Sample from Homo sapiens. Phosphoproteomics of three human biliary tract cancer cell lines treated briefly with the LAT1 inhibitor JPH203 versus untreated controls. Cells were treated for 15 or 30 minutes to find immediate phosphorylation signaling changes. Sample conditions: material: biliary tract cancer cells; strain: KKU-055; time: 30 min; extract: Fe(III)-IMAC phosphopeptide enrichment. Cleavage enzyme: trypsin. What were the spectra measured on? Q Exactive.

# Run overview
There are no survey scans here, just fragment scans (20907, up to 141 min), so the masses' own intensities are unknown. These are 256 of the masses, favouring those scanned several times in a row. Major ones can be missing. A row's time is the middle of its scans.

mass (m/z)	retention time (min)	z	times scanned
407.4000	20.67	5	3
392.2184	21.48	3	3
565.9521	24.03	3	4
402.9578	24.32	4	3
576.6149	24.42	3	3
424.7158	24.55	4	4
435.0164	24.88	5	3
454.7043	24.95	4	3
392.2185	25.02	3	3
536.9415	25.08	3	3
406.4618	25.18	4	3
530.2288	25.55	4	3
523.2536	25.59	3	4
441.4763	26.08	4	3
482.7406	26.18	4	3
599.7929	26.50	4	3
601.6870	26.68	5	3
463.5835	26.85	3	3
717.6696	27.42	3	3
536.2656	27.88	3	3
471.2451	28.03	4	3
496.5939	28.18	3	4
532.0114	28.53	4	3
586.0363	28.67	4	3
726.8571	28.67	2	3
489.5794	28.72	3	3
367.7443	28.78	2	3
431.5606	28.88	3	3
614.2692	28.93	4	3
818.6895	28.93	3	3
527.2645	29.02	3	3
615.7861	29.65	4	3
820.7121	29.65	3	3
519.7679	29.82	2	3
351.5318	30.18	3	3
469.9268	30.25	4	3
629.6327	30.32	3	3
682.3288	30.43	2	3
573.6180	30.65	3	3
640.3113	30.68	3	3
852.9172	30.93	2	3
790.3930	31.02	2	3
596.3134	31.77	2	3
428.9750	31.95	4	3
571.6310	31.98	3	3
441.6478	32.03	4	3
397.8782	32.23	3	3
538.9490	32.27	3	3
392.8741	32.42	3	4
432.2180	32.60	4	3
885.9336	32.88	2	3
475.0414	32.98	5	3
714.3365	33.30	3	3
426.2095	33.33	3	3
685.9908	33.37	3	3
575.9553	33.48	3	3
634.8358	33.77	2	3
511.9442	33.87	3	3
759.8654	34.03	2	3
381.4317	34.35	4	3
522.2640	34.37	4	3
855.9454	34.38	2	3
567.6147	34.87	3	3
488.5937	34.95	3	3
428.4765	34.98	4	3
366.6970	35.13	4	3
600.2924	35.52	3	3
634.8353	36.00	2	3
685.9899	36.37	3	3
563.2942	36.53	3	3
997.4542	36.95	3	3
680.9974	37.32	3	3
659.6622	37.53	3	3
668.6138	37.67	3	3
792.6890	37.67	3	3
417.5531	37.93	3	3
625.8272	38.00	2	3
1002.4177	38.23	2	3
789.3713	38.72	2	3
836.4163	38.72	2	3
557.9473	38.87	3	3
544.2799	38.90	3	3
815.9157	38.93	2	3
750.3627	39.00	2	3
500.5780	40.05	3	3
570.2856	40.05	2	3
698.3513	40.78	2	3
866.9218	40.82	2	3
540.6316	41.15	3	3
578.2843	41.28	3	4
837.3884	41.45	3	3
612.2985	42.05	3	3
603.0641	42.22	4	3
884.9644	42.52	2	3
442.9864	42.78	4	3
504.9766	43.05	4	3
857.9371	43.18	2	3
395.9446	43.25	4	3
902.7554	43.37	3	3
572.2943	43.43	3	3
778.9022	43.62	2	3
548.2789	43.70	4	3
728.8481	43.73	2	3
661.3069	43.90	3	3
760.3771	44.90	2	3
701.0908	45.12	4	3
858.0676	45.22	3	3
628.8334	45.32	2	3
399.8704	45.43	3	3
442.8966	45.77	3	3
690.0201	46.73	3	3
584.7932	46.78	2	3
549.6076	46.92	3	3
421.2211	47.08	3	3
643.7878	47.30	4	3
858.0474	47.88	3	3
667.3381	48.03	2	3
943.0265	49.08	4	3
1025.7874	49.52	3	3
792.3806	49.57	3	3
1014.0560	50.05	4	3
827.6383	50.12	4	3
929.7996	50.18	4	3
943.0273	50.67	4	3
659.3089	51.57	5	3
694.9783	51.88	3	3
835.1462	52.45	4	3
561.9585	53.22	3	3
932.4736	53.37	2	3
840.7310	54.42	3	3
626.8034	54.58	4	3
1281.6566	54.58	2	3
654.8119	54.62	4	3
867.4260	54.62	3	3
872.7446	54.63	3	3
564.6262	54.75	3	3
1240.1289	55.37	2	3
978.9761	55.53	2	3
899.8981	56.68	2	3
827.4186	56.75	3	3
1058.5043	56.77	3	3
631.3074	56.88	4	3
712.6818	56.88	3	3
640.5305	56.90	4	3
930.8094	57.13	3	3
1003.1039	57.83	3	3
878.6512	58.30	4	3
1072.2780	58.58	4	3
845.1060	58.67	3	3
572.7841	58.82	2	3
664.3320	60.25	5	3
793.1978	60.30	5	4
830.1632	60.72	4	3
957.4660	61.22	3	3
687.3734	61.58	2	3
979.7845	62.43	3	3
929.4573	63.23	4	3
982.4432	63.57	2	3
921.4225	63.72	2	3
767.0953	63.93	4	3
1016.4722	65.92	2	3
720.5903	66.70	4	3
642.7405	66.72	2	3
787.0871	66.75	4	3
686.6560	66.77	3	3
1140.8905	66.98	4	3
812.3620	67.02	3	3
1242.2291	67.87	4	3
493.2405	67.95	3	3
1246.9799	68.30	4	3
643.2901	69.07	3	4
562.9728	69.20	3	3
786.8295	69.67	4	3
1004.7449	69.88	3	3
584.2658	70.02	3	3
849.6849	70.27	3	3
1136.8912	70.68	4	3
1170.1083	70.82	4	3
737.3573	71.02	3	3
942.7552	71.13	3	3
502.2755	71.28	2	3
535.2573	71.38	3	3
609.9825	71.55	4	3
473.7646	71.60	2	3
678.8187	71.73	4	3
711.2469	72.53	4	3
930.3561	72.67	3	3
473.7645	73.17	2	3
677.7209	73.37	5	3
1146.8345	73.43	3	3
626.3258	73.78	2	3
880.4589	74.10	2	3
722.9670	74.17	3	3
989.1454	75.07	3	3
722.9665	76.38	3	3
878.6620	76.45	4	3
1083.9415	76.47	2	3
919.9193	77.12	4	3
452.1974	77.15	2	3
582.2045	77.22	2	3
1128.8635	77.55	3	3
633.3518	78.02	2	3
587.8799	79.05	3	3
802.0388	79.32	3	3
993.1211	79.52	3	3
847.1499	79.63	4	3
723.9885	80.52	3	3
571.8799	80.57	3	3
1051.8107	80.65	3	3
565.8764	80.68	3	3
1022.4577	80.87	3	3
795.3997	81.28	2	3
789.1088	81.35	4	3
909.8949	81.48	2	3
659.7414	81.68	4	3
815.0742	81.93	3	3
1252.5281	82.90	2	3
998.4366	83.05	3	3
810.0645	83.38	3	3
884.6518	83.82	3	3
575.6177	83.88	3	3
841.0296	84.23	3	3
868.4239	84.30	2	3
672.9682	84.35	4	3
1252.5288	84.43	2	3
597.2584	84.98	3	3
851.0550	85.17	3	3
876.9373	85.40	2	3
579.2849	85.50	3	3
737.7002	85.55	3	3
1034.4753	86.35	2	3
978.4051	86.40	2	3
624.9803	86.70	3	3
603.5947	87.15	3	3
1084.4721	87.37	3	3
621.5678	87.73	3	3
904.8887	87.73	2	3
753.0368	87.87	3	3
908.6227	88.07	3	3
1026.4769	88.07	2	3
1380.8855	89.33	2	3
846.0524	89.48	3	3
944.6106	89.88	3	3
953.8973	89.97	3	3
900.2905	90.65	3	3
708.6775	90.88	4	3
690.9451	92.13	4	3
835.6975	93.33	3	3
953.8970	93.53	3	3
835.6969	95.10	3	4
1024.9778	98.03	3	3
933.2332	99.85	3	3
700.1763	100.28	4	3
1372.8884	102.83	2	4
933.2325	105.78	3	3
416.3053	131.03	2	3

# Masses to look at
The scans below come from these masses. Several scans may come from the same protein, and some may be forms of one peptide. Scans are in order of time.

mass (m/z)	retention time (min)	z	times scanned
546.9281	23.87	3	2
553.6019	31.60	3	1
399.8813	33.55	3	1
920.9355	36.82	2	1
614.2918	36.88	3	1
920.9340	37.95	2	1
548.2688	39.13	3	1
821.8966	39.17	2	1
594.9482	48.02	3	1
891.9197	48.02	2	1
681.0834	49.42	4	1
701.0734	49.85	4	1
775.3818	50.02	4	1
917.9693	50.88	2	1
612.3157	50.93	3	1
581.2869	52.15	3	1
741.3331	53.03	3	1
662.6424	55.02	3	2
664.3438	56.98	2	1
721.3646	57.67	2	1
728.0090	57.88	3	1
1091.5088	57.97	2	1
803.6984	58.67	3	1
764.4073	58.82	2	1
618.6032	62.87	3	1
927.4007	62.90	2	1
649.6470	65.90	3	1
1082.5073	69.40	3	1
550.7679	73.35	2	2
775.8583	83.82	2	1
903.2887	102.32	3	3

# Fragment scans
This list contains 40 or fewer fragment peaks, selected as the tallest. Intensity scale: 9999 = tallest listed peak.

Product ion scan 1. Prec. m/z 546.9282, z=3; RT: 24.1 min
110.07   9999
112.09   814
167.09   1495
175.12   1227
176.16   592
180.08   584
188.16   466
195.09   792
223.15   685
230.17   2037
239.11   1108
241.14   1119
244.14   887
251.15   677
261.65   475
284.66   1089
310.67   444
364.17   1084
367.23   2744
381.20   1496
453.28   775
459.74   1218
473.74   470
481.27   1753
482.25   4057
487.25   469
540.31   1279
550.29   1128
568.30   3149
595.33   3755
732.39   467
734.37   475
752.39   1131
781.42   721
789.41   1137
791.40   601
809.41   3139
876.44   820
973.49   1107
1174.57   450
Ions assigned:
110.07 → Imm-H
482.25 → y4-H3PO4
595.33 → y5-H3PO4
568.30 → b3
809.41 → b6
367.23 → b1
230.17 → tag ion
481.27 → b2
381.20 → y3-H3PO4
167.09 → GH-CO internal
540.31 → a3
175.12 → y1
789.41 → y7-H3PO4
752.39 → b5
550.29 → b3-H2O
241.14 → b2^2+
239.11 → TH internal
973.49 → y9-H3PO4
284.66 → b3^2+
244.14 → y2-H3PO4
876.44 → y8-H3PO4
112.09 → Imm-R-NH3
195.09 → GH internal
453.28 → a2
781.42 → a6
223.15 → HL-CO internal
251.15 → HL internal
791.40 → b6-H2O
734.37 → b5-H2O
473.74 → b7^2+
487.25 → y9-H3PO4^2+
732.39 → y6-H3PO4
1174.57 → y11-H3PO4
Interpretation: (tmt)-HNSPSGHLTHS(ph)R
Confidence in the match: 0.98

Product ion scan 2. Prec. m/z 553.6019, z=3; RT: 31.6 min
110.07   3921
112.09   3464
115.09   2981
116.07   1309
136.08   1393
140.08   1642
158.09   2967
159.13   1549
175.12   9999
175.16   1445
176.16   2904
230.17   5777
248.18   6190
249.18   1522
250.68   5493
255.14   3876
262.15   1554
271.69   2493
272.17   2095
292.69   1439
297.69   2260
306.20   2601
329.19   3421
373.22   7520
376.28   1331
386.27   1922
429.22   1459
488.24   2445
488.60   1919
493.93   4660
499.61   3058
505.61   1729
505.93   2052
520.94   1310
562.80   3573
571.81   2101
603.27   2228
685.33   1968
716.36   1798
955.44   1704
Ions assigned:
175.12 → y1
373.22 → y3
230.17 → tag ion
255.14 → y2-NH3
112.09 → Imm-R-NH3
158.09 → y1-NH3
306.20 → b3-H3PO4^2+
271.69 → b2^2+
488.24 → y4
603.27 → y5
272.17 → y2
386.27 → b1
716.36 → y6
520.94 → precursor-H3PO4^3+
Interpretation: (tmt)-RRS(ph)M(ox)SIDDTPR
Confidence in the match: 0.80
Alternative assignments: (tmt)-RRSM(ox)S(ph)IDDTPR, probability 0.15
The doubt is over which residue is modified.

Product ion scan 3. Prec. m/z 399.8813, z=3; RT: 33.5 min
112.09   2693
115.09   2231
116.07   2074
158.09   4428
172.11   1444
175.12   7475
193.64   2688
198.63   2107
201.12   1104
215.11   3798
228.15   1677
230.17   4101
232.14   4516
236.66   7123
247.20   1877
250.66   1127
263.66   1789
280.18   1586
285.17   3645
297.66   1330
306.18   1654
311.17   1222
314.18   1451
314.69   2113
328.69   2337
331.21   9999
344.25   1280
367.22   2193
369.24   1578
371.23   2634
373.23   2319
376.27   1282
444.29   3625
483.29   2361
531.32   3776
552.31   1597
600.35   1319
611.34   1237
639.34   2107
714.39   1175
Ions assigned:
331.21 → y3
175.12 → y1
232.14 → y2
158.09 → y1-NH3
230.17 → tag ion
215.11 → y2-NH3
531.32 → y5
285.17 → b3-H3PO4^2+
444.29 → y4
112.09 → Imm-R-NH3
193.64 → b1^2+
483.29 → b2-NH3
328.69 → b4-H3PO4^2+
367.22 → precursor-H3PO4^3+
314.18 → y3-NH3
600.35 → y6-H3PO4
714.39 → y7-H3PO4
250.66 → b2^2+
201.12 → SI internal
Interpretation: (tmt)-RNS(ph)SIVGR
Confidence in the match: 0.99

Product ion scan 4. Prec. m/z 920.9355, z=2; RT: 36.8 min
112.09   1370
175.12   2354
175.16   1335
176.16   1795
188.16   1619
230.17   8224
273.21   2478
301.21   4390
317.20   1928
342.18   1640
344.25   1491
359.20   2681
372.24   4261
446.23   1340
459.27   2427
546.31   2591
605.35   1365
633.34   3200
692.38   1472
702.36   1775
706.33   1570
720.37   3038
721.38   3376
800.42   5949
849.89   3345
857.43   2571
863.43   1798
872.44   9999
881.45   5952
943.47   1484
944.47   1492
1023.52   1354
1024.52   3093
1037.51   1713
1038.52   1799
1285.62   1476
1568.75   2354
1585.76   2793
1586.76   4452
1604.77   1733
Ions assigned:
230.17 → tag ion
800.42 → y8
301.21 → b1
372.24 → b2
633.34 → b5
720.37 → b6
359.20 → y3
546.31 → b4
273.21 → a1
459.27 → b3
175.12 → y1
702.36 → b6-H2O
342.18 → y3-NH3
944.47 → b9-H3PO4 13C
344.25 → a2
943.47 → b9-H3PO4
692.38 → a6
112.09 → Imm-R-NH3
605.35 → a5
1023.52 → y11-H3PO4
446.23 → y4
Interpretation: (tmt)-AASSSSPGS(ph)PVASSPSR
Confidence in the match: 0.95

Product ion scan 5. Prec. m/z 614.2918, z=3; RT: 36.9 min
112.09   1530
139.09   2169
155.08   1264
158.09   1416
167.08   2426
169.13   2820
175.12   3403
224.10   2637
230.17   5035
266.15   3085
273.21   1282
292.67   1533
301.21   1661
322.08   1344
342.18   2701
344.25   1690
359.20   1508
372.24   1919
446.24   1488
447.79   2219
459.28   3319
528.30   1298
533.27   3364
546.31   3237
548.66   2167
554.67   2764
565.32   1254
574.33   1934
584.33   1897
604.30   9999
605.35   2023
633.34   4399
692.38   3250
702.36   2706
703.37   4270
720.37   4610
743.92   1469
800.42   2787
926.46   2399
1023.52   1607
The same neutral mass as scan 4, at another charge and at about the same time. Shared peaks include that scan's b3, b4, b5, b6, y1, y3, y4 and y8.
Ions assigned:
604.30 → y6
230.17 → tag ion
720.37 → b6
633.34 → b5
703.37 → y7
175.12 → y1
533.27 → y5
459.28 → b3
692.38 → a6
546.31 → b4
800.42 → y8
702.36 → b6-H2O
342.18 → y3-NH3
926.46 → y10-H3PO4
372.24 → b2
344.25 → a2
301.21 → b1
1023.52 → y11-H3PO4
112.09 → Imm-R-NH3
359.20 → y3
446.24 → y4
158.09 → y1-NH3
322.08 → PGS(ph) internal
528.30 → b4-H2O
273.21 → a1
155.08 → PG internal
Interpretation: (tmt)-AASSSSPGS(ph)PVASSPSR
Confidence in the match: 0.99

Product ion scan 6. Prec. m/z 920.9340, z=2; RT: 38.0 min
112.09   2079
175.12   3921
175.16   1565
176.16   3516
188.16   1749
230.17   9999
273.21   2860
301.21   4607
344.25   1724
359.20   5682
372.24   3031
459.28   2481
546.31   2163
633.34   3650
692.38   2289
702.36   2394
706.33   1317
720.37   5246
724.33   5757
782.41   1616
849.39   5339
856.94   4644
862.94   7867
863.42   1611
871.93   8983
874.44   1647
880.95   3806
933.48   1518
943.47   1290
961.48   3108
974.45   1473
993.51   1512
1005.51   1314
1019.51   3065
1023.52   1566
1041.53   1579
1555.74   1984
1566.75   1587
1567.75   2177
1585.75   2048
Same neutral mass as scan 5, in a different charge state. A modification may sit on another residue here, which would move the fragments between the two sites. Shared peaks include that scan's b1, b2, b3, b4, b5, b6, y1 and y3.
Ions assigned:
230.17 → tag ion
359.20 → y3
720.37 → b6
301.21 → b1
175.12 → y1
633.34 → b5
961.48 → b9
372.24 → b2
273.21 → a1
459.28 → b3
702.36 → b6-H2O
692.38 → a6
546.31 → b4
112.09 → Imm-R-NH3
344.25 → a2
874.44 → b8
782.41 → y8-H3PO4
1023.52 → y11-H3PO4
933.48 → a9
943.47 → b9-H2O
Interpretation: (tmt)-AASSSSPGSPVASS(ph)PSR
Confidence in the match: 0.85
Alternative assignments: (tmt)-AASSSSPGSPVAS(ph)SPSR, probability 0.10
The doubt is over which residue is modified.

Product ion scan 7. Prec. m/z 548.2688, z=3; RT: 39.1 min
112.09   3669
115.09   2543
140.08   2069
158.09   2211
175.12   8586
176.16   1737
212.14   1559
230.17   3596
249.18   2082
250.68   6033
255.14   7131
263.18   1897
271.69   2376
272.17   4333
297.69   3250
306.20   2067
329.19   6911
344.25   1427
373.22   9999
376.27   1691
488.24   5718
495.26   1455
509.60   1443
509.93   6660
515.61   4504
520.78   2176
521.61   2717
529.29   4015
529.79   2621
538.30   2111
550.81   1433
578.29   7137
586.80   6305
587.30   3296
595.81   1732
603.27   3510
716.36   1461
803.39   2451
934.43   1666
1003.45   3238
Ions assigned:
373.22 → y3
175.12 → y1
255.14 → y2-NH3
586.80 → b8-H3PO4^2+
488.24 → y4
515.61 → precursor-H3PO4^3+
272.17 → y2
529.29 → b7-H3PO4^2+
112.09 → Imm-R-NH3
230.17 → tag ion
603.27 → y5
1003.45 → y9-H3PO4
803.39 → y7
271.69 → b2^2+
158.09 → y1-NH3
306.20 → b3-H3PO4^2+
263.18 → b2-NH3^2+
934.43 → y8
716.36 → y6
Interpretation: (tmt)-RRS(ph)MSIDDTPR
Confidence in the match: 0.99

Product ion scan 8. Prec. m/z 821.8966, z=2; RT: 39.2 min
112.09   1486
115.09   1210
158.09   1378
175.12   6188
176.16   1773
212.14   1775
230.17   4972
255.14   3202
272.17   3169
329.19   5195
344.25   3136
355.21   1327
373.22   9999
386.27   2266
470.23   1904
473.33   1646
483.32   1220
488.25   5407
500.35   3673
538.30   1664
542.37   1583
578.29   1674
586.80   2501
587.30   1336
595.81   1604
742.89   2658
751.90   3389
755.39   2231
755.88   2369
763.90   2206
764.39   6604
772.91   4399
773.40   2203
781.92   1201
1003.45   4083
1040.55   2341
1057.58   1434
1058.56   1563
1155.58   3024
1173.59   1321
Ions assigned:
175.12 → y1
230.17 → tag ion
772.91 → precursor-H3PO4^2+
1003.45 → y9-H3PO4
255.14 → y2-NH3
272.17 → y2
586.80 → b8-H2O^2+
386.27 → b1
470.23 → y4-H3PO4
538.30 → b7^2+
595.81 → b8^2+
542.37 → b2
1058.56 → b7-NH3
112.09 → Imm-R-NH3
1057.58 → b7-H2O
158.09 → y1-NH3
587.30 → b8-NH3^2+
355.21 → y3-H3PO4
1173.59 → b8-NH3
Interpretation: (tmt)-RRSMSIDDT(ph)PR
Confidence in the match: 0.50
Alternative assignments: (tmt)-RRS(ph)MSIDDTPR, probability 0.30; (tmt)-RRSMS(ph)IDDTPR, probability 0.20
The doubt is over which residue is modified.

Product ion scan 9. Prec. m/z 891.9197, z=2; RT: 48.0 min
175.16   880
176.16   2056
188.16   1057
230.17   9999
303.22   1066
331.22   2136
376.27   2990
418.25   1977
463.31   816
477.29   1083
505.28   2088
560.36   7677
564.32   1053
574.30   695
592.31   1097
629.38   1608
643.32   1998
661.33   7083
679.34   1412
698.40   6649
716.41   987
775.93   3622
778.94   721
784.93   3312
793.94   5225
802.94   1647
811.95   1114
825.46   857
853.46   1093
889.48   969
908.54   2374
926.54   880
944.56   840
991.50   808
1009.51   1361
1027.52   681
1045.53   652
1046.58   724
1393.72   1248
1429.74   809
Ions assigned:
230.17 → tag ion
560.36 → y3
661.33 → b5-H3PO4
376.27 → y1
331.22 → b1
505.28 → b3
418.25 → b2
629.38 → y4-H3PO4
592.31 → b4
477.29 → a3
303.22 → a1
564.32 → a4
716.41 → y5-H3PO4
926.54 → y7-H3PO4
463.31 → y2
574.30 → b4-H2O
Interpretation: (tmt)-TSSSS(ph)PLSS(ph)PSK(tmt)
Confidence in the match: 0.80
Alternative assignments: (tmt)-TSSSSPLS(ph)S(ph)PSK(tmt), probability 0.15
The doubt is over which residue is modified.

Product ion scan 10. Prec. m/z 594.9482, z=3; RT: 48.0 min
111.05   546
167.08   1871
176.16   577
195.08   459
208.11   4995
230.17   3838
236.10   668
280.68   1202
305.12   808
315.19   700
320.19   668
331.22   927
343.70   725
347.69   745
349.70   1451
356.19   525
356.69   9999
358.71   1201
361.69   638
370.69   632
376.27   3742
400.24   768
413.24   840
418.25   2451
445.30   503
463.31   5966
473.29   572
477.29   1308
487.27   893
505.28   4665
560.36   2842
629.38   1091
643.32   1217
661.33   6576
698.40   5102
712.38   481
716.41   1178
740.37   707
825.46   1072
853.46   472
Ions assigned:
661.33 → b5-H3PO4
463.31 → y2
505.28 → b3
230.17 → tag ion
376.27 → y1
560.36 → y3
418.25 → b2
477.29 → a3
280.68 → y3^2+
358.71 → y5-H3PO4^2+
716.41 → y5-H3PO4
629.38 → y4-H3PO4
331.22 → b1
487.27 → b3-H2O
400.24 → b2-H2O
315.19 → y4-H3PO4^2+
445.30 → y2-H2O
Interpretation: (tmt)-TSSSS(ph)PLSS(ph)PSK(tmt)
Confidence in the match: 0.85
Alternative assignments: (tmt)-TSSS(ph)SPLSS(ph)PSK(tmt), probability 0.10
The doubt is over which residue is modified.

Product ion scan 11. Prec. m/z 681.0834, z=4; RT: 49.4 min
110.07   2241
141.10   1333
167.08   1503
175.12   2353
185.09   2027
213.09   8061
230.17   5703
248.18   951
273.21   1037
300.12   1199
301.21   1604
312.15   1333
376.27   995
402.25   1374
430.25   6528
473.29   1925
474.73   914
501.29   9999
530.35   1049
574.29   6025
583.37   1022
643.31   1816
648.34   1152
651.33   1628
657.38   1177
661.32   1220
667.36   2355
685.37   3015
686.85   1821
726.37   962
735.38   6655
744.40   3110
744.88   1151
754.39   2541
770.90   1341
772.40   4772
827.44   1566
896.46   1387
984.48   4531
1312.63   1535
Ions assigned:
501.29 → b3
213.09 → PD internal
735.38 → y13-H3PO4^2+
430.25 → b2
574.29 → y6
230.17 → tag ion
772.40 → b6
984.48 → b8
744.40 → a6
685.37 → b5
754.39 → b6-H2O
667.36 → b5-H2O
175.12 → y1
185.09 → PS internal
473.29 → a3
686.85 → y12-H3PO4^2+
643.31 → y7-H3PO4
651.33 → y11-H3PO4^2+
301.21 → b1
827.44 → PAGK(tmt)ED internal
167.08 → PS-H2O internal
402.25 → a2
770.90 → y14-H3PO4^2+
312.15 → PDV internal
300.12 → SPD internal
657.38 → a5
273.21 → a1
Interpretation: (tmt)-AEAPSSPDVAPAGK(tmt)EDS(ph)PSASGR
Confidence in the match: 0.99

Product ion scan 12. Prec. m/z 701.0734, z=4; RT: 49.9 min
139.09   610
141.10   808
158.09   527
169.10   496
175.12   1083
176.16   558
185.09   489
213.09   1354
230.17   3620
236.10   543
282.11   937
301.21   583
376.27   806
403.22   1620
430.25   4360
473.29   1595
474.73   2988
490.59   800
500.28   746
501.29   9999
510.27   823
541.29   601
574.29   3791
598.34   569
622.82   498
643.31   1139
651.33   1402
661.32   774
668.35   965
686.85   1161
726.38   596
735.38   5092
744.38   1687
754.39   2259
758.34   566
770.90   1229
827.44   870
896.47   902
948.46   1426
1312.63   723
Compared with scan 11, the neutral mass is about 79.96 Da heavier. Shared peaks include that scan's b1, b2, b3, y1 and y6.
Ions assigned:
501.29 → b3
735.38 → y13-H3PO4^2+
430.25 → b2
574.29 → y6
230.17 → tag ion
754.39 → b6-H3PO4
473.29 → a3
651.33 → y11-H3PO4^2+
213.09 → PD internal
770.90 → y14-H3PO4^2+
686.85 → y12-H3PO4^2+
643.31 → y7-H3PO4
175.12 → y1
827.44 → PAGK(tmt)ED internal
141.10 → AP-CO internal
301.21 → b1
598.34 → b4
758.34 → y8-H3PO4
158.09 → y1-NH3
622.82 → y10-H3PO4^2+
169.10 → AP internal
185.09 → PS internal
Interpretation: (tmt)-AEAPSS(ph)PDVAPAGK(tmt)EDS(ph)PSASGR
Confidence in the match: 0.80
Alternative assignments: (tmt)-AEAPS(ph)SPDVAPAGK(tmt)EDS(ph)PSASGR, probability 0.20
The doubt is over which residue is modified.

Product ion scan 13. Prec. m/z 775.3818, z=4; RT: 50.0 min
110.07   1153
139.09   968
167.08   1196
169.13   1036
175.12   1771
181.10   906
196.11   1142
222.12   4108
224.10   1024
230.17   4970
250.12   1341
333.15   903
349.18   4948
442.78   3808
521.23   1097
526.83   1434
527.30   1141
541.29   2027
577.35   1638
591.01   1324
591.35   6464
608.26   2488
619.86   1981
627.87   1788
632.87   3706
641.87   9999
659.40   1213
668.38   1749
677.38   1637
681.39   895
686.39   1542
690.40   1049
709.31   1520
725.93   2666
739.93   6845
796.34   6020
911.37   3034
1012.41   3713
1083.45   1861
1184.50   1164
Ions assigned:
641.87 → b8^2+
739.93 → b10^2+
591.35 → b7^2+
796.34 → y8
230.17 → tag ion
349.18 → y3
442.78 → b4^2+
1012.41 → y10
632.87 → b8-H2O^2+
911.37 → y9
608.26 → y6
1083.45 → y11
175.12 → y1
709.31 → y7
526.83 → b6^2+
1184.50 → y12
527.30 → b3
521.23 → y5
690.40 → b9^2+
681.39 → b9-H2O^2+
Interpretation: (tmt)-PAEK(tmt)PAETPVATS(ph)PTATDSTSGDSSR
Confidence in the match: 0.80
Alternative assignments: (tmt)-PAEK(tmt)PAETPVAT(ph)SPTATDSTSGDSSR, probability 0.15
The doubt is over which residue is modified.

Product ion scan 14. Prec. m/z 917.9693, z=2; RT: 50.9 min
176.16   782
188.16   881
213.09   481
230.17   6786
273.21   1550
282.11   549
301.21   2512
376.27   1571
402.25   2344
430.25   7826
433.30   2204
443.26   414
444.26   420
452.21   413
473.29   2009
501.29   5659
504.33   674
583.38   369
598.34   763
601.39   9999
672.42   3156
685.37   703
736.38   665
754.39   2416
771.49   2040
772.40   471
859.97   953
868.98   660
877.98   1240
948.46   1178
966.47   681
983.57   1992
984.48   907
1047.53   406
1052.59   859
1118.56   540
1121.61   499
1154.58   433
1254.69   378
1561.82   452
Relative to scan 11, the neutral mass is about 886.38 Da lighter. Shared peaks include scan 11's b1, b2, b3 and b5.
Ions assigned:
601.39 → y4
430.25 → b2
230.17 → tag ion
501.29 → b3
672.42 → y5
301.21 → b1
754.39 → b6-H3PO4
402.25 → a2
433.30 → y2
771.49 → y6
473.29 → a3
983.57 → y8
376.27 → y1
273.21 → a1
1052.59 → y9-H3PO4
598.34 → b4
685.37 → b5
966.47 → b8-H3PO4
504.33 → y3
868.98 → precursor-H3PO4^2+
213.09 → PD internal
583.38 → y4-H2O
Interpretation: (tmt)-AEAPSS(ph)PDVAPAGK(tmt)
Confidence in the match: 0.99

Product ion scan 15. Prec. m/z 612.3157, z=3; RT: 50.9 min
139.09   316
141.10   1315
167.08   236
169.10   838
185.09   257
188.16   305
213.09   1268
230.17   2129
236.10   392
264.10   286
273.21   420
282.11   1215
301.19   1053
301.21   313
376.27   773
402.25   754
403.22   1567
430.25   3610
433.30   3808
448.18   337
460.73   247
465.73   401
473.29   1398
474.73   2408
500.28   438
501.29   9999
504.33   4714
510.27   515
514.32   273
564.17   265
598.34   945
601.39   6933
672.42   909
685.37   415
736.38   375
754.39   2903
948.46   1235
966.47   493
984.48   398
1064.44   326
The same neutral mass as scan 14, at another charge and at about the same time. The peaks in common include that scan's b3, b4, b5, y1, y2, y3, y4 and y5.
Ions assigned:
501.29 → b3
601.39 → y4
504.33 → y3
433.30 → y2
430.25 → b2
754.39 → b6-H3PO4
230.17 → tag ion
473.29 → a3
141.10 → AP-CO internal
213.09 → PD internal
301.19 → y4^2+
598.34 → b4
672.42 → y5
169.10 → AP internal
376.27 → y1
402.25 → a2
966.47 → b8-H3PO4
273.21 → a1
685.37 → b5
1064.44 → b8
301.21 → b1
564.17 → PSS(ph)PD internal
185.09 → PS internal
167.08 → PS-H2O internal
Interpretation: (tmt)-AEAPSS(ph)PDVAPAGK(tmt)
Confidence in the match: 0.98

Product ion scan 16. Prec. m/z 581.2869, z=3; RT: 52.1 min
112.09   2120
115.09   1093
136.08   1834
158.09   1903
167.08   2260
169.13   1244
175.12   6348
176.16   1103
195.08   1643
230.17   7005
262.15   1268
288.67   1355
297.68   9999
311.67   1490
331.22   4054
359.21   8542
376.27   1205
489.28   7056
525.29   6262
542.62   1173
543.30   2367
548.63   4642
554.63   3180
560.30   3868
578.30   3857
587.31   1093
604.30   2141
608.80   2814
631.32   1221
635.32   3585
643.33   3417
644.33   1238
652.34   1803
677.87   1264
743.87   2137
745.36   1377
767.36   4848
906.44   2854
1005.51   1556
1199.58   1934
Ions assigned:
359.21 → b1
489.28 → y4
230.17 → tag ion
175.12 → y1
525.29 → b3-H3PO4
767.36 → y6
548.63 → precursor-H3PO4^3+
331.22 → a1
560.30 → y9^2+
578.30 → b8-H3PO4^2+
635.32 → b9-H3PO4^2+
643.33 → y11-H3PO4^2+
906.44 → y7-NH3
604.30 → y5
112.09 → Imm-R-NH3
158.09 → y1-NH3
136.08 → Imm-Y
1005.51 → y8-NH3
745.36 → PVRYDN internal
262.15 → y2
631.32 → PVRYD internal
Interpretation: (tmt)-EPS(ph)PVRYDNLSR
Confidence in the match: 0.99

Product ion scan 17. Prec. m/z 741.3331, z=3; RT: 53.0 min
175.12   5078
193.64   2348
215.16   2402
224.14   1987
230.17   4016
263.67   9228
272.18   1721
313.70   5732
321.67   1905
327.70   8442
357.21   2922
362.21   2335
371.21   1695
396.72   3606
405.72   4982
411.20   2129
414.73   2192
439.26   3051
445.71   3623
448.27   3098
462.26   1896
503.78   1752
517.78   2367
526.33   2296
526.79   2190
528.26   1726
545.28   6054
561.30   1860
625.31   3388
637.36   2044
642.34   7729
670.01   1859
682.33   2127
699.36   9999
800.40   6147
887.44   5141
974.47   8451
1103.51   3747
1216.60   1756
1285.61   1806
Ions assigned:
699.36 → y6
263.67 → b3-H3PO4^2+
974.47 → y9
327.70 → b4-H3PO4^2+
642.34 → y5
800.40 → y7
545.28 → y4
887.44 → y8
175.12 → y1
230.17 → tag ion
1103.51 → y10
625.31 → y5-NH3
193.64 → b1^2+
526.33 → b3-H3PO4
411.20 → b5-H2O^2+
682.33 → y6-NH3
321.67 → y5^2+
1285.61 → y12-H3PO4
1216.60 → y11
528.26 → y4-NH3
371.21 → b5-H3PO4^2+
Interpretation: (tmt)-RAS(ph)QSS(ph)LESSTGPPC(cam)IR
Confidence in the match: 0.75
Alternative assignments: (tmt)-RAS(ph)QS(ph)SLESSTGPPC(cam)IR, probability 0.25
The doubt is over which residue is modified.

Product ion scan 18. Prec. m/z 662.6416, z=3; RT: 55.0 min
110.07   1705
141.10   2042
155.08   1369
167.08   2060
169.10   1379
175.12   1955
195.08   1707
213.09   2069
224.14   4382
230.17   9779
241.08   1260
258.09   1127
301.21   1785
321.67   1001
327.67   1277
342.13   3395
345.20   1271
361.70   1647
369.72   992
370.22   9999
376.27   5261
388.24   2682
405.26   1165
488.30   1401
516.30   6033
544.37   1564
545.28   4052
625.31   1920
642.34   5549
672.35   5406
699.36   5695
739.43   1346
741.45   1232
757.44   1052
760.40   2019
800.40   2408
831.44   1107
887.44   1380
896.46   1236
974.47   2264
Ions assigned:
230.17 → tag ion
516.30 → b3
699.36 → y6
642.34 → y5
672.35 → b5-H3PO4
545.28 → y4
388.24 → b2
800.40 → y7
974.47 → y9
175.12 → y1
625.31 → y5-NH3
301.21 → b1
488.30 → a3
887.44 → y8
155.08 → GP internal
258.09 → PC(cam) internal
321.67 → y5^2+
Interpretation: (tmt)-ASQSS(ph)LESSTGPPC(cam)IR
Confidence in the match: 0.55
Alternative assignments: (tmt)-ASQS(ph)SLESSTGPPC(cam)IR, probability 0.45
The doubt is over which residue is modified.

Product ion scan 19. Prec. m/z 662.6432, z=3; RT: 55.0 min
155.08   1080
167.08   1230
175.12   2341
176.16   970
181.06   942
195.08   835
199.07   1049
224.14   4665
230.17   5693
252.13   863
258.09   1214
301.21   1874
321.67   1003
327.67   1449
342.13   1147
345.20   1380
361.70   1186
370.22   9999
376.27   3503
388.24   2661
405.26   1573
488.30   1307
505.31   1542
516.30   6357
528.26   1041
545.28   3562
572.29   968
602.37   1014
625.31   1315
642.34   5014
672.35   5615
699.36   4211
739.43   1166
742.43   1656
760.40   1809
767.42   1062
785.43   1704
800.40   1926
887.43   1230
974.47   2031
Ions assigned:
516.30 → b3
230.17 → tag ion
672.35 → b5-H3PO4
642.34 → y5
699.36 → y6
545.28 → y4
388.24 → b2
175.12 → y1
974.47 → y9
800.40 → y7
301.21 → b1
785.43 → b6-H3PO4
625.31 → y5-NH3
488.30 → a3
887.43 → y8
258.09 → PC(cam) internal
155.08 → GP internal
528.26 → y4-NH3
321.67 → y5^2+
252.13 → GPP internal
Interpretation: (tmt)-ASQSS(ph)LESSTGPPC(cam)IR
Confidence in the match: 0.55
Alternative assignments: (tmt)-ASQS(ph)SLESSTGPPC(cam)IR, probability 0.45
The doubt is over which residue is modified.

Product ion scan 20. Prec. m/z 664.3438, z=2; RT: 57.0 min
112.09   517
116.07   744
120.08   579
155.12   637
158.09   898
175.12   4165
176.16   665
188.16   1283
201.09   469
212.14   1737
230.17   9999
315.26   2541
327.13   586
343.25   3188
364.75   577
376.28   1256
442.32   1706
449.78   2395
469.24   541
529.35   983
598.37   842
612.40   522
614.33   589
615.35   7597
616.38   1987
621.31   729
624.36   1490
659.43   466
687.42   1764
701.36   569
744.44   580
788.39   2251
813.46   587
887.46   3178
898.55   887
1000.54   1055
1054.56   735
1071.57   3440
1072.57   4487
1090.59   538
Ions assigned:
230.17 → tag ion
615.35 → precursor-H3PO4^2+
175.12 → y1
343.25 → b1
887.46 → y9-H3PO4
315.26 → a1
788.39 → y8-H3PO4
616.38 → b4
687.42 → b5
442.32 → b2
529.35 → b3
158.09 → y1-NH3
598.37 → b4-H2O
614.33 → y6-H3PO4
813.46 → b7-H3PO4
744.44 → b6
701.36 → y7-H3PO4
112.09 → Imm-R-NH3
659.43 → a5
Interpretation: (tmt)-IVSSAGS(ph)LER
Confidence in the match: 0.99

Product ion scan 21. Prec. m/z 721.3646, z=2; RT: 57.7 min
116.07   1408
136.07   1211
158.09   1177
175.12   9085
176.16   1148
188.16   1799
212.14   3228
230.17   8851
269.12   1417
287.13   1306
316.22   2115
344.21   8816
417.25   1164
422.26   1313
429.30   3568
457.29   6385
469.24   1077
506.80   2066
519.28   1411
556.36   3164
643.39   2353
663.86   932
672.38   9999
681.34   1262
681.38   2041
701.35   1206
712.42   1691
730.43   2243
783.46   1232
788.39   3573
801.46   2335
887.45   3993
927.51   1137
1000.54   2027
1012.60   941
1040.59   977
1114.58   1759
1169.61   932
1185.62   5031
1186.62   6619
Relative to scan 20, this peptide measures about 114.04 Da heavier. The peaks in common include that scan's y1. Moved by the same mass: that scan's b1 to 457.29 (b2 here), b2 to 556.36 (b3 here), b3 to 643.39 (b4 here), b4 to 730.43 (b5 here), b5 to 801.46 (b6 here).
Ions assigned:
672.38 → precursor-H3PO4^2+
175.12 → y1
230.17 → tag ion
344.21 → b1
457.29 → b2
887.45 → y9-H3PO4
788.39 → y8-H3PO4
429.30 → a2
556.36 → b3
643.39 → b4
801.46 → b6
730.43 → b5
316.22 → a1
1000.54 → y10-H3PO4
712.42 → b5-H2O
287.13 → y2-NH3
783.46 → b6-H2O
701.35 → y7-H3PO4
158.09 → y1-NH3
417.25 → y3
927.51 → b8-H3PO4
1040.59 → b9-H3PO4
Interpretation: (tmt)-NIVSSAGS(ph)LER
Confidence in the match: 0.99

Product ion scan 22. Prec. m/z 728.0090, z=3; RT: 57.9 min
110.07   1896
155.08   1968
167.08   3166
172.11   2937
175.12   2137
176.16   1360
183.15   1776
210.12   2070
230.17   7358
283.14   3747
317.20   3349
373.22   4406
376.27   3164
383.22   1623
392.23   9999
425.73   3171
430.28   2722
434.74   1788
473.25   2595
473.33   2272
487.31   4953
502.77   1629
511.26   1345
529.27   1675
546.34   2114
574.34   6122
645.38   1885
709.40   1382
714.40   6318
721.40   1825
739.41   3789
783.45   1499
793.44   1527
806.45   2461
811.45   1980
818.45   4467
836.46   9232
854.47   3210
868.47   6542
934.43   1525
Ions assigned:
836.46 → y8-H3PO4
230.17 → tag ion
868.47 → b8-H3PO4
714.40 → b6-H3PO4
574.34 → b4
487.31 → b3
373.22 → y3
739.41 → y7-H3PO4
283.14 → PGQ internal
317.20 → b1
430.28 → b2
175.12 → y1
546.34 → a4
811.45 → b7-H3PO4
155.08 → PG internal
645.38 → b5
529.27 → y5-H3PO4
934.43 → y8
Interpretation: (tmt)-SLGSAS(ph)PGPGQPPLSS(ph)PTR
Confidence in the match: 0.80
Alternative assignments: (tmt)-SLGSAS(ph)PGPGQPPLS(ph)SPTR, probability 0.15
The doubt is over which residue is modified.

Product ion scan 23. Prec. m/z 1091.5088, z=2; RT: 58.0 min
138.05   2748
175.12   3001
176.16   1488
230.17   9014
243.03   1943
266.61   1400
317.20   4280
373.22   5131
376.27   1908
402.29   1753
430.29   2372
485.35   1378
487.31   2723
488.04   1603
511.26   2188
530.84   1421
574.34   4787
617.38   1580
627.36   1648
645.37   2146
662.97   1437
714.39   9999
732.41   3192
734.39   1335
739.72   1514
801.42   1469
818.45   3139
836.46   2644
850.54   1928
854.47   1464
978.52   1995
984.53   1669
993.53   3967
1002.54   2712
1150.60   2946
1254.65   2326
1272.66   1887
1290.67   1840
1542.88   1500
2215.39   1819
Ions assigned:
714.39 → b6-H3PO4
230.17 → tag ion
373.22 → y3
574.34 → b4
317.20 → b1
175.12 → y1
1150.60 → b11-H3PO4
487.31 → b3
836.46 → y8-H3PO4
430.29 → b2
645.37 → b5
1272.66 → y13-H3PO4
402.29 → a2
627.36 → b5-H2O
617.38 → a5
Interpretation: (tmt)-SLGSAS(ph)PGPGQPPLSS(ph)PTR
Confidence in the match: 0.90
Alternative assignments: (tmt)-SLGSAS(ph)PGPGQPPLS(ph)SPTR, probability 0.05
The doubt is over which residue is modified.

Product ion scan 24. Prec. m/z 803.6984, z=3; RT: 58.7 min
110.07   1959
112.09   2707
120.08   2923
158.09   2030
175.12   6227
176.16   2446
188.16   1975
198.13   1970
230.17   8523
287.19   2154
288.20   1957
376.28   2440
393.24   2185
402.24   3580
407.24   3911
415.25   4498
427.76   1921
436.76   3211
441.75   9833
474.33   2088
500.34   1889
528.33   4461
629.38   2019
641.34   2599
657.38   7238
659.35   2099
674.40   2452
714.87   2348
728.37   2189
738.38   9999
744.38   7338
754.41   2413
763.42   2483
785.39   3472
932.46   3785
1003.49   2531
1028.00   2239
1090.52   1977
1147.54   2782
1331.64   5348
Ions assigned:
441.75 → b6-H3PO4^2+
230.17 → tag ion
657.38 → b4
175.12 → y1
1331.64 → y13-H3PO4
415.25 → b2
528.33 → b3
407.24 → b5^2+
932.46 → y8-H3PO4
402.24 → y3
785.39 → y7-H3PO4
120.08 → Imm-F
112.09 → Imm-R-NH3
641.34 → y5-H2O
1003.49 → y9-H3PO4
714.87 → b12-H3PO4^2+
728.37 → y6-H3PO4
287.19 → b1
659.35 → y5
158.09 → y1-NH3
629.38 → a4
1090.52 → y10-H3PO4
288.20 → y2
500.34 → a3
Interpretation: (tmt)-GQLERS(ph)PSGSAFGS(ph)QENLR
Confidence in the match: 0.99

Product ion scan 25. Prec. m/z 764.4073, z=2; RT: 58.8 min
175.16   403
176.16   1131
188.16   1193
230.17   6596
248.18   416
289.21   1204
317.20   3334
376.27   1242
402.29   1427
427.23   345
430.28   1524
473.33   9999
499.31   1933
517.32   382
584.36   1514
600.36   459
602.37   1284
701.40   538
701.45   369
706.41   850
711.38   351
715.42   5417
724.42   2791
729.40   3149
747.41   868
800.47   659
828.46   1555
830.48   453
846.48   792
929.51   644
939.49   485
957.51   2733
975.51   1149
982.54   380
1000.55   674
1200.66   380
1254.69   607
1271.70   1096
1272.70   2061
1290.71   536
Ions assigned:
473.33 → y2
230.17 → tag ion
715.42 → precursor-H3PO4^2+
317.20 → b1
729.40 → b5-H3PO4
957.51 → b7-H3PO4
499.31 → b3-H2O
828.46 → b6-H3PO4
430.28 → b2
584.36 → y3-H2O
402.29 → a2
602.37 → y3
376.27 → y1
289.21 → a1
1000.55 → y7-H3PO4
600.36 → b4-H3PO4
830.48 → y5
517.32 → b3
Interpretation: (tmt)-SLST(ph)EVEPK(tmt)
Confidence in the match: 0.85
Alternative assignments: (tmt)-SLS(ph)TEVEPK(tmt), probability 0.15
The doubt is over which residue is modified.

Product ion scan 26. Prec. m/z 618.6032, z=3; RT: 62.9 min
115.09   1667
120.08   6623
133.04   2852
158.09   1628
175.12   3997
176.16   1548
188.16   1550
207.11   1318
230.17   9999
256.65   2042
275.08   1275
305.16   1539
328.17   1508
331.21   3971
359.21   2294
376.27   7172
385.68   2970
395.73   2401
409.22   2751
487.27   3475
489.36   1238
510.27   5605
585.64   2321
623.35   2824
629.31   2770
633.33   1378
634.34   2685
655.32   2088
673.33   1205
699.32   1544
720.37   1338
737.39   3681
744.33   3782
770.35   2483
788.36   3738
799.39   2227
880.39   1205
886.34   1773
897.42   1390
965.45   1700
Ions assigned:
230.17 → tag ion
120.08 → Imm-F
510.27 → y4
175.12 → y1
331.21 → b1
788.36 → b6-H3PO4
737.39 → y6
133.04 → Imm-C(cam)
623.35 → y5
409.22 → y3
886.34 → b6
158.09 → y1-NH3
305.16 → y2-NH3
897.42 → y7
720.37 → y6-NH3
673.33 → b5-H3PO4
880.39 → y7-NH3
Interpretation: (tmt)-TTS(ph)GDDAC(cam)NLTSFR
Confidence in the match: 0.65
Alternative assignments: (tmt)-TT(ph)SGDDAC(cam)NLTSFR, probability 0.30
The doubt is over which residue is modified.

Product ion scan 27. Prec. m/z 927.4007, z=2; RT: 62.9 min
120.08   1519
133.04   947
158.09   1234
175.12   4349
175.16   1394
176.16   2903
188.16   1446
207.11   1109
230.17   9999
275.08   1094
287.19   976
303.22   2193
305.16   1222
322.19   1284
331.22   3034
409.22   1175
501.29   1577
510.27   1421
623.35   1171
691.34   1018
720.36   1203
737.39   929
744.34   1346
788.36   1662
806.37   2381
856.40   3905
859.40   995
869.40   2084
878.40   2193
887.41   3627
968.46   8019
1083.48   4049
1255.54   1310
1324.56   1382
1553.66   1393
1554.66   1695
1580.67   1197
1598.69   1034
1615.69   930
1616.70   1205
Ions assigned:
230.17 → tag ion
968.46 → y8
175.12 → y1
1083.48 → y9
331.22 → b1
303.22 → a1
878.40 → precursor-H3PO4^2+
788.36 → b6-H3PO4
501.29 → b3-H3PO4
120.08 → Imm-F
510.27 → y4
1324.56 → y12-H3PO4
1255.54 → y11
322.19 → y2
158.09 → y1-NH3
305.16 → y2-NH3
720.36 → y6-NH3
409.22 → y3
623.35 → y5
275.08 → C(cam)N internal
859.40 → b7-H3PO4
133.04 → Imm-C(cam)
737.39 → y6
Interpretation: (tmt)-TTS(ph)GDDAC(cam)NLTSFR
Confidence in the match: 0.95

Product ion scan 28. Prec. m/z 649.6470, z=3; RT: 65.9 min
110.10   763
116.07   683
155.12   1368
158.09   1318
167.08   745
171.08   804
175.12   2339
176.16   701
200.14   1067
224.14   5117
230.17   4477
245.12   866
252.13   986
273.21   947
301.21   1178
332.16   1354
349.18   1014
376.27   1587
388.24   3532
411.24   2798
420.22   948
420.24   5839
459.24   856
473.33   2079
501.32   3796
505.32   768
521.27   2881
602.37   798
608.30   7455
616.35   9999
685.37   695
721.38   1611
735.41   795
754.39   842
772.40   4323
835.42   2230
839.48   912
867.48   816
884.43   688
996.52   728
Ions assigned:
616.35 → b4
608.30 → y6
230.17 → tag ion
772.40 → b6-H3PO4
501.32 → b3
388.24 → b2
521.27 → y5
175.12 → y1
835.42 → y8
473.33 → a3
721.38 → y7
332.16 → y3-NH3
158.09 → y1-NH3
301.21 → b1
349.18 → y3
252.13 → y5-H2O^2+
420.22 → y4
273.21 → a1
245.12 → y2-NH3
685.37 → b5-H3PO4
Interpretation: (tmt)-ASIDS(ph)SLENLSTASSR
Confidence in the match: 0.50
Alternative assignments: (tmt)-ASIDSS(ph)LENLSTASSR, probability 0.45
The doubt is over which residue is modified.

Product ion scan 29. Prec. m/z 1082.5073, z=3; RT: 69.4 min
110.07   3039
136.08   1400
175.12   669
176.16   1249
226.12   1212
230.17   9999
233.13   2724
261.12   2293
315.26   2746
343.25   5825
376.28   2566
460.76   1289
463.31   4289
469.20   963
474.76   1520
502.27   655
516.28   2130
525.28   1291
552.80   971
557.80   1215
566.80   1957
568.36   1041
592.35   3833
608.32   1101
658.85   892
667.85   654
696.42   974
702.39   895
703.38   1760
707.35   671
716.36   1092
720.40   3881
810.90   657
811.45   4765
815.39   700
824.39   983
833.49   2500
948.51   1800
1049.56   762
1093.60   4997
Ions assigned:
230.17 → tag ion
343.25 → b1
1093.60 → y7
811.45 → b5
463.31 → y2
720.40 → y4
592.35 → y3
110.07 → Imm-H
315.26 → a1
233.13 → PY-CO internal
376.28 → y1
833.49 → y5
261.12 → PY internal
516.28 → b7-H2O^2+
566.80 → b8-H3PO4^2+
948.51 → b6
703.38 → y4-NH3
474.76 → b6^2+
136.08 → Imm-Y
525.28 → b7^2+
226.12 → PQ internal
568.36 → b3
696.42 → b4
469.20 → PQQD internal
702.39 → y4-H2O
1049.56 → b7
667.85 → b10-H3PO4^2+
Interpretation: (tmt)-LPQQDHTT(ph)TTDSEMEEPYLQESK(tmt)
Confidence in the match: 0.75
Alternative assignments: (tmt)-LPQQDHTTTT(ph)DSEMEEPYLQESK(tmt), probability 0.10; (tmt)-LPQQDHTTT(ph)TDSEMEEPYLQESK(tmt), probability 0.10
The doubt is over which residue is modified.

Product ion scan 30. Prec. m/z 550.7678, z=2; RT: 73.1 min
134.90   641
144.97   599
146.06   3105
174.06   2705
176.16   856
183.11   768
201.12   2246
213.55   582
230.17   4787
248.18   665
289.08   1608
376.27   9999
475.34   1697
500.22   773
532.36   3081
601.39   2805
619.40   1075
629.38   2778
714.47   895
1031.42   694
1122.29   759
Ions assigned:
376.27 → y1
230.17 → tag ion
146.06 → a1
532.36 → y3
601.39 → y4-H3PO4
174.06 → b1
475.34 → y2
289.08 → b2
714.47 → y5-H3PO4
Interpretation: (ac)-MDLS(ph)GVK(tmt)
Confidence in the match: 0.90
Alternative assignments: (ac)-MDIS(ph)GVK(tmt), probability 0.10
Mass alone cannot separate the I and L versions.

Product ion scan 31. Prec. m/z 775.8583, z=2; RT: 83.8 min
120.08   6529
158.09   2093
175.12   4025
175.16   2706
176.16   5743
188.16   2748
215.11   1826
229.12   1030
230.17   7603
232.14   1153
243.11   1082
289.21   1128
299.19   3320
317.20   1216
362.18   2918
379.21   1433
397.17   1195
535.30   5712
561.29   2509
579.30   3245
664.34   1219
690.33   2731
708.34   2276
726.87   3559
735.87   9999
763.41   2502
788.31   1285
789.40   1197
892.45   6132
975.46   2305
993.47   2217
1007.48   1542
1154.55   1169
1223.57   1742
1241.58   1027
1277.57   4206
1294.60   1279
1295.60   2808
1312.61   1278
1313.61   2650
Ions assigned:
230.17 → tag ion
120.08 → Imm-F
892.45 → y8
535.30 → y5
175.12 → y1
726.87 → precursor-H3PO4^2+
362.18 → y3-NH3
690.33 → b4-H3PO4
561.29 → b3-H3PO4
763.41 → y7
975.46 → b7-H3PO4
158.09 → y1-NH3
215.11 → y2-NH3
1007.48 → y9
379.21 → y3
788.31 → b4
664.34 → y6
789.40 → b5-H3PO4
397.17 → b1
1154.55 → y10
232.14 → y2
229.12 → EV internal
Interpretation: (tmt)-S(ph)FDEVEGVFGR
Confidence in the match: 0.99

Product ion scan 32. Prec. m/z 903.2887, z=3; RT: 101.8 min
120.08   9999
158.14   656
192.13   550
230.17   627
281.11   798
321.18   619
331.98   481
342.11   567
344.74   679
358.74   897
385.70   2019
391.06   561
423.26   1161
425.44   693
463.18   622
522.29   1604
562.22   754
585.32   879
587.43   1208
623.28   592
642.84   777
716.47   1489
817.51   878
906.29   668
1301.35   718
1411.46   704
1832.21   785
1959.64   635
Ions assigned: nothing assigned
Interpretation: no confident match

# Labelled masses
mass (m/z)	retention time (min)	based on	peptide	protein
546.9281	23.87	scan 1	(tmt)-HNSPSGHLTHS(ph)R	TEX2
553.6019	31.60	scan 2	(tmt)-RRS(ph)M(ox)SIDDTPR (site uncertain)	DOCK7
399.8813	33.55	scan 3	(tmt)-RNS(ph)SIVGR	DOCK7
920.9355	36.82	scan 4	(tmt)-AASSSSPGS(ph)PVASSPSR	GBF1
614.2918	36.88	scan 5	(tmt)-AASSSSPGS(ph)PVASSPSR	GBF1
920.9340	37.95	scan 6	(tmt)-AASSSSPGSPVASS(ph)PSR (site uncertain)	GBF1
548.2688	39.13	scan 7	(tmt)-RRS(ph)MSIDDTPR	DOCK7
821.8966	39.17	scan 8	(tmt)-RRSMSIDDT(ph)PR (site uncertain)	DOCK7
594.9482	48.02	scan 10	(tmt)-TSSSS(ph)PLSS(ph)PSK(tmt) (site uncertain)	TEX2
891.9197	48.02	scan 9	(tmt)-TSSSS(ph)PLSS(ph)PSK(tmt) (site uncertain)	TEX2
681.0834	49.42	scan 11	(tmt)-AEAPSSPDVAPAGK(tmt)EDS(ph)PSASGR	PHRF1
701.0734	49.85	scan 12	(tmt)-AEAPSS(ph)PDVAPAGK(tmt)EDS(ph)PSASGR (site uncertain)	PHRF1
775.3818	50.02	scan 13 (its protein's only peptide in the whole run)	(tmt)-PAEK(tmt)PAETPVATS(ph)PTATDSTSGDSSR (site uncertain)	RAD23B (rests on one peptide)
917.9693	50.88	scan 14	(tmt)-AEAPSS(ph)PDVAPAGK(tmt)	PHRF1
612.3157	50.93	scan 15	(tmt)-AEAPSS(ph)PDVAPAGK(tmt)	PHRF1
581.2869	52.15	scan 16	(tmt)-EPS(ph)PVRYDNLSR	ZDHHC5 (or a close relative)
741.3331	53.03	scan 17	(tmt)-RAS(ph)QSS(ph)LESSTGPPC(cam)IR (site uncertain)	RIMS1
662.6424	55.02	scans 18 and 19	(tmt)-ASQSS(ph)LESSTGPPC(cam)IR (site uncertain)	RIMS1
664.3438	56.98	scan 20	(tmt)-IVSSAGS(ph)LER	DOCK7
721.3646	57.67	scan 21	(tmt)-NIVSSAGS(ph)LER	DOCK7
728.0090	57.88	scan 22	(tmt)-SLGSAS(ph)PGPGQPPLSS(ph)PTR (site uncertain)	ZDHHC5
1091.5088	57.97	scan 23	(tmt)-SLGSAS(ph)PGPGQPPLSS(ph)PTR (site uncertain)	ZDHHC5
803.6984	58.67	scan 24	(tmt)-GQLERS(ph)PSGSAFGS(ph)QENLR	a variant or close relative of DOCK7
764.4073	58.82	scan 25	(tmt)-SLST(ph)EVEPK(tmt) (site uncertain)	TEX2
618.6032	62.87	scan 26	(tmt)-TTS(ph)GDDAC(cam)NLTSFR (site uncertain)	DOCK7
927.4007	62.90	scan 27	(tmt)-TTS(ph)GDDAC(cam)NLTSFR	DOCK7
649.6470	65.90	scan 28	(tmt)-ASIDS(ph)SLENLSTASSR (site uncertain)	RASAL2 (or a close relative)
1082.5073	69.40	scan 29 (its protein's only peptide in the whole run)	(tmt)-LPQQDHTT(ph)TTDSEMEEPYLQESK(tmt) (site uncertain)	PHC2 (rests on one peptide)
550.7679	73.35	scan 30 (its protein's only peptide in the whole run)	(ac)-MDLS(ph)GVK(tmt)	RNPS1 (or a close relative) (rests on one peptide)
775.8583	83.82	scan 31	(tmt)-S(ph)FDEVEGVFGR	GIGYF2
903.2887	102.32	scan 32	not assigned	-

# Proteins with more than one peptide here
- Scans 1, 9, 10 and 25: 3 peptides of Testis-expressed protein 2 (TEX2, Q8IWB9). These scans cover residues 158-169, 194-202 and 734-745 of its 1127 residues.
- Scans 2, 3, 7, 8, 20, 21, 24, 26 and 27: 6 peptides of Dedicator of cytokinesis protein 7 (DOCK7, Q96N67) or of its close relatives.
- Scans 11, 12, 14 and 15: 2 peptides of PHD and RING finger domain-containing protein 1 (PHRF1, Q9P1Y6). These scans cover residues 1355-1377 of its 1649 residues.
- Scans 16, 22 and 23: 2 peptides of Palmitoyltransferase ZDHHC5 (ZDHHC5, Q9C0B5). These scans cover residues 527-538 and 679-697 of its 715 residues. 1 of the peptides could also come from a close relative.
- Scans 17, 18 and 19: 2 peptides of Regulating synaptic membrane exocytosis protein 1 (RIMS1, Q86UR5). These scans cover residues 1675-1691 of its 1692 residues.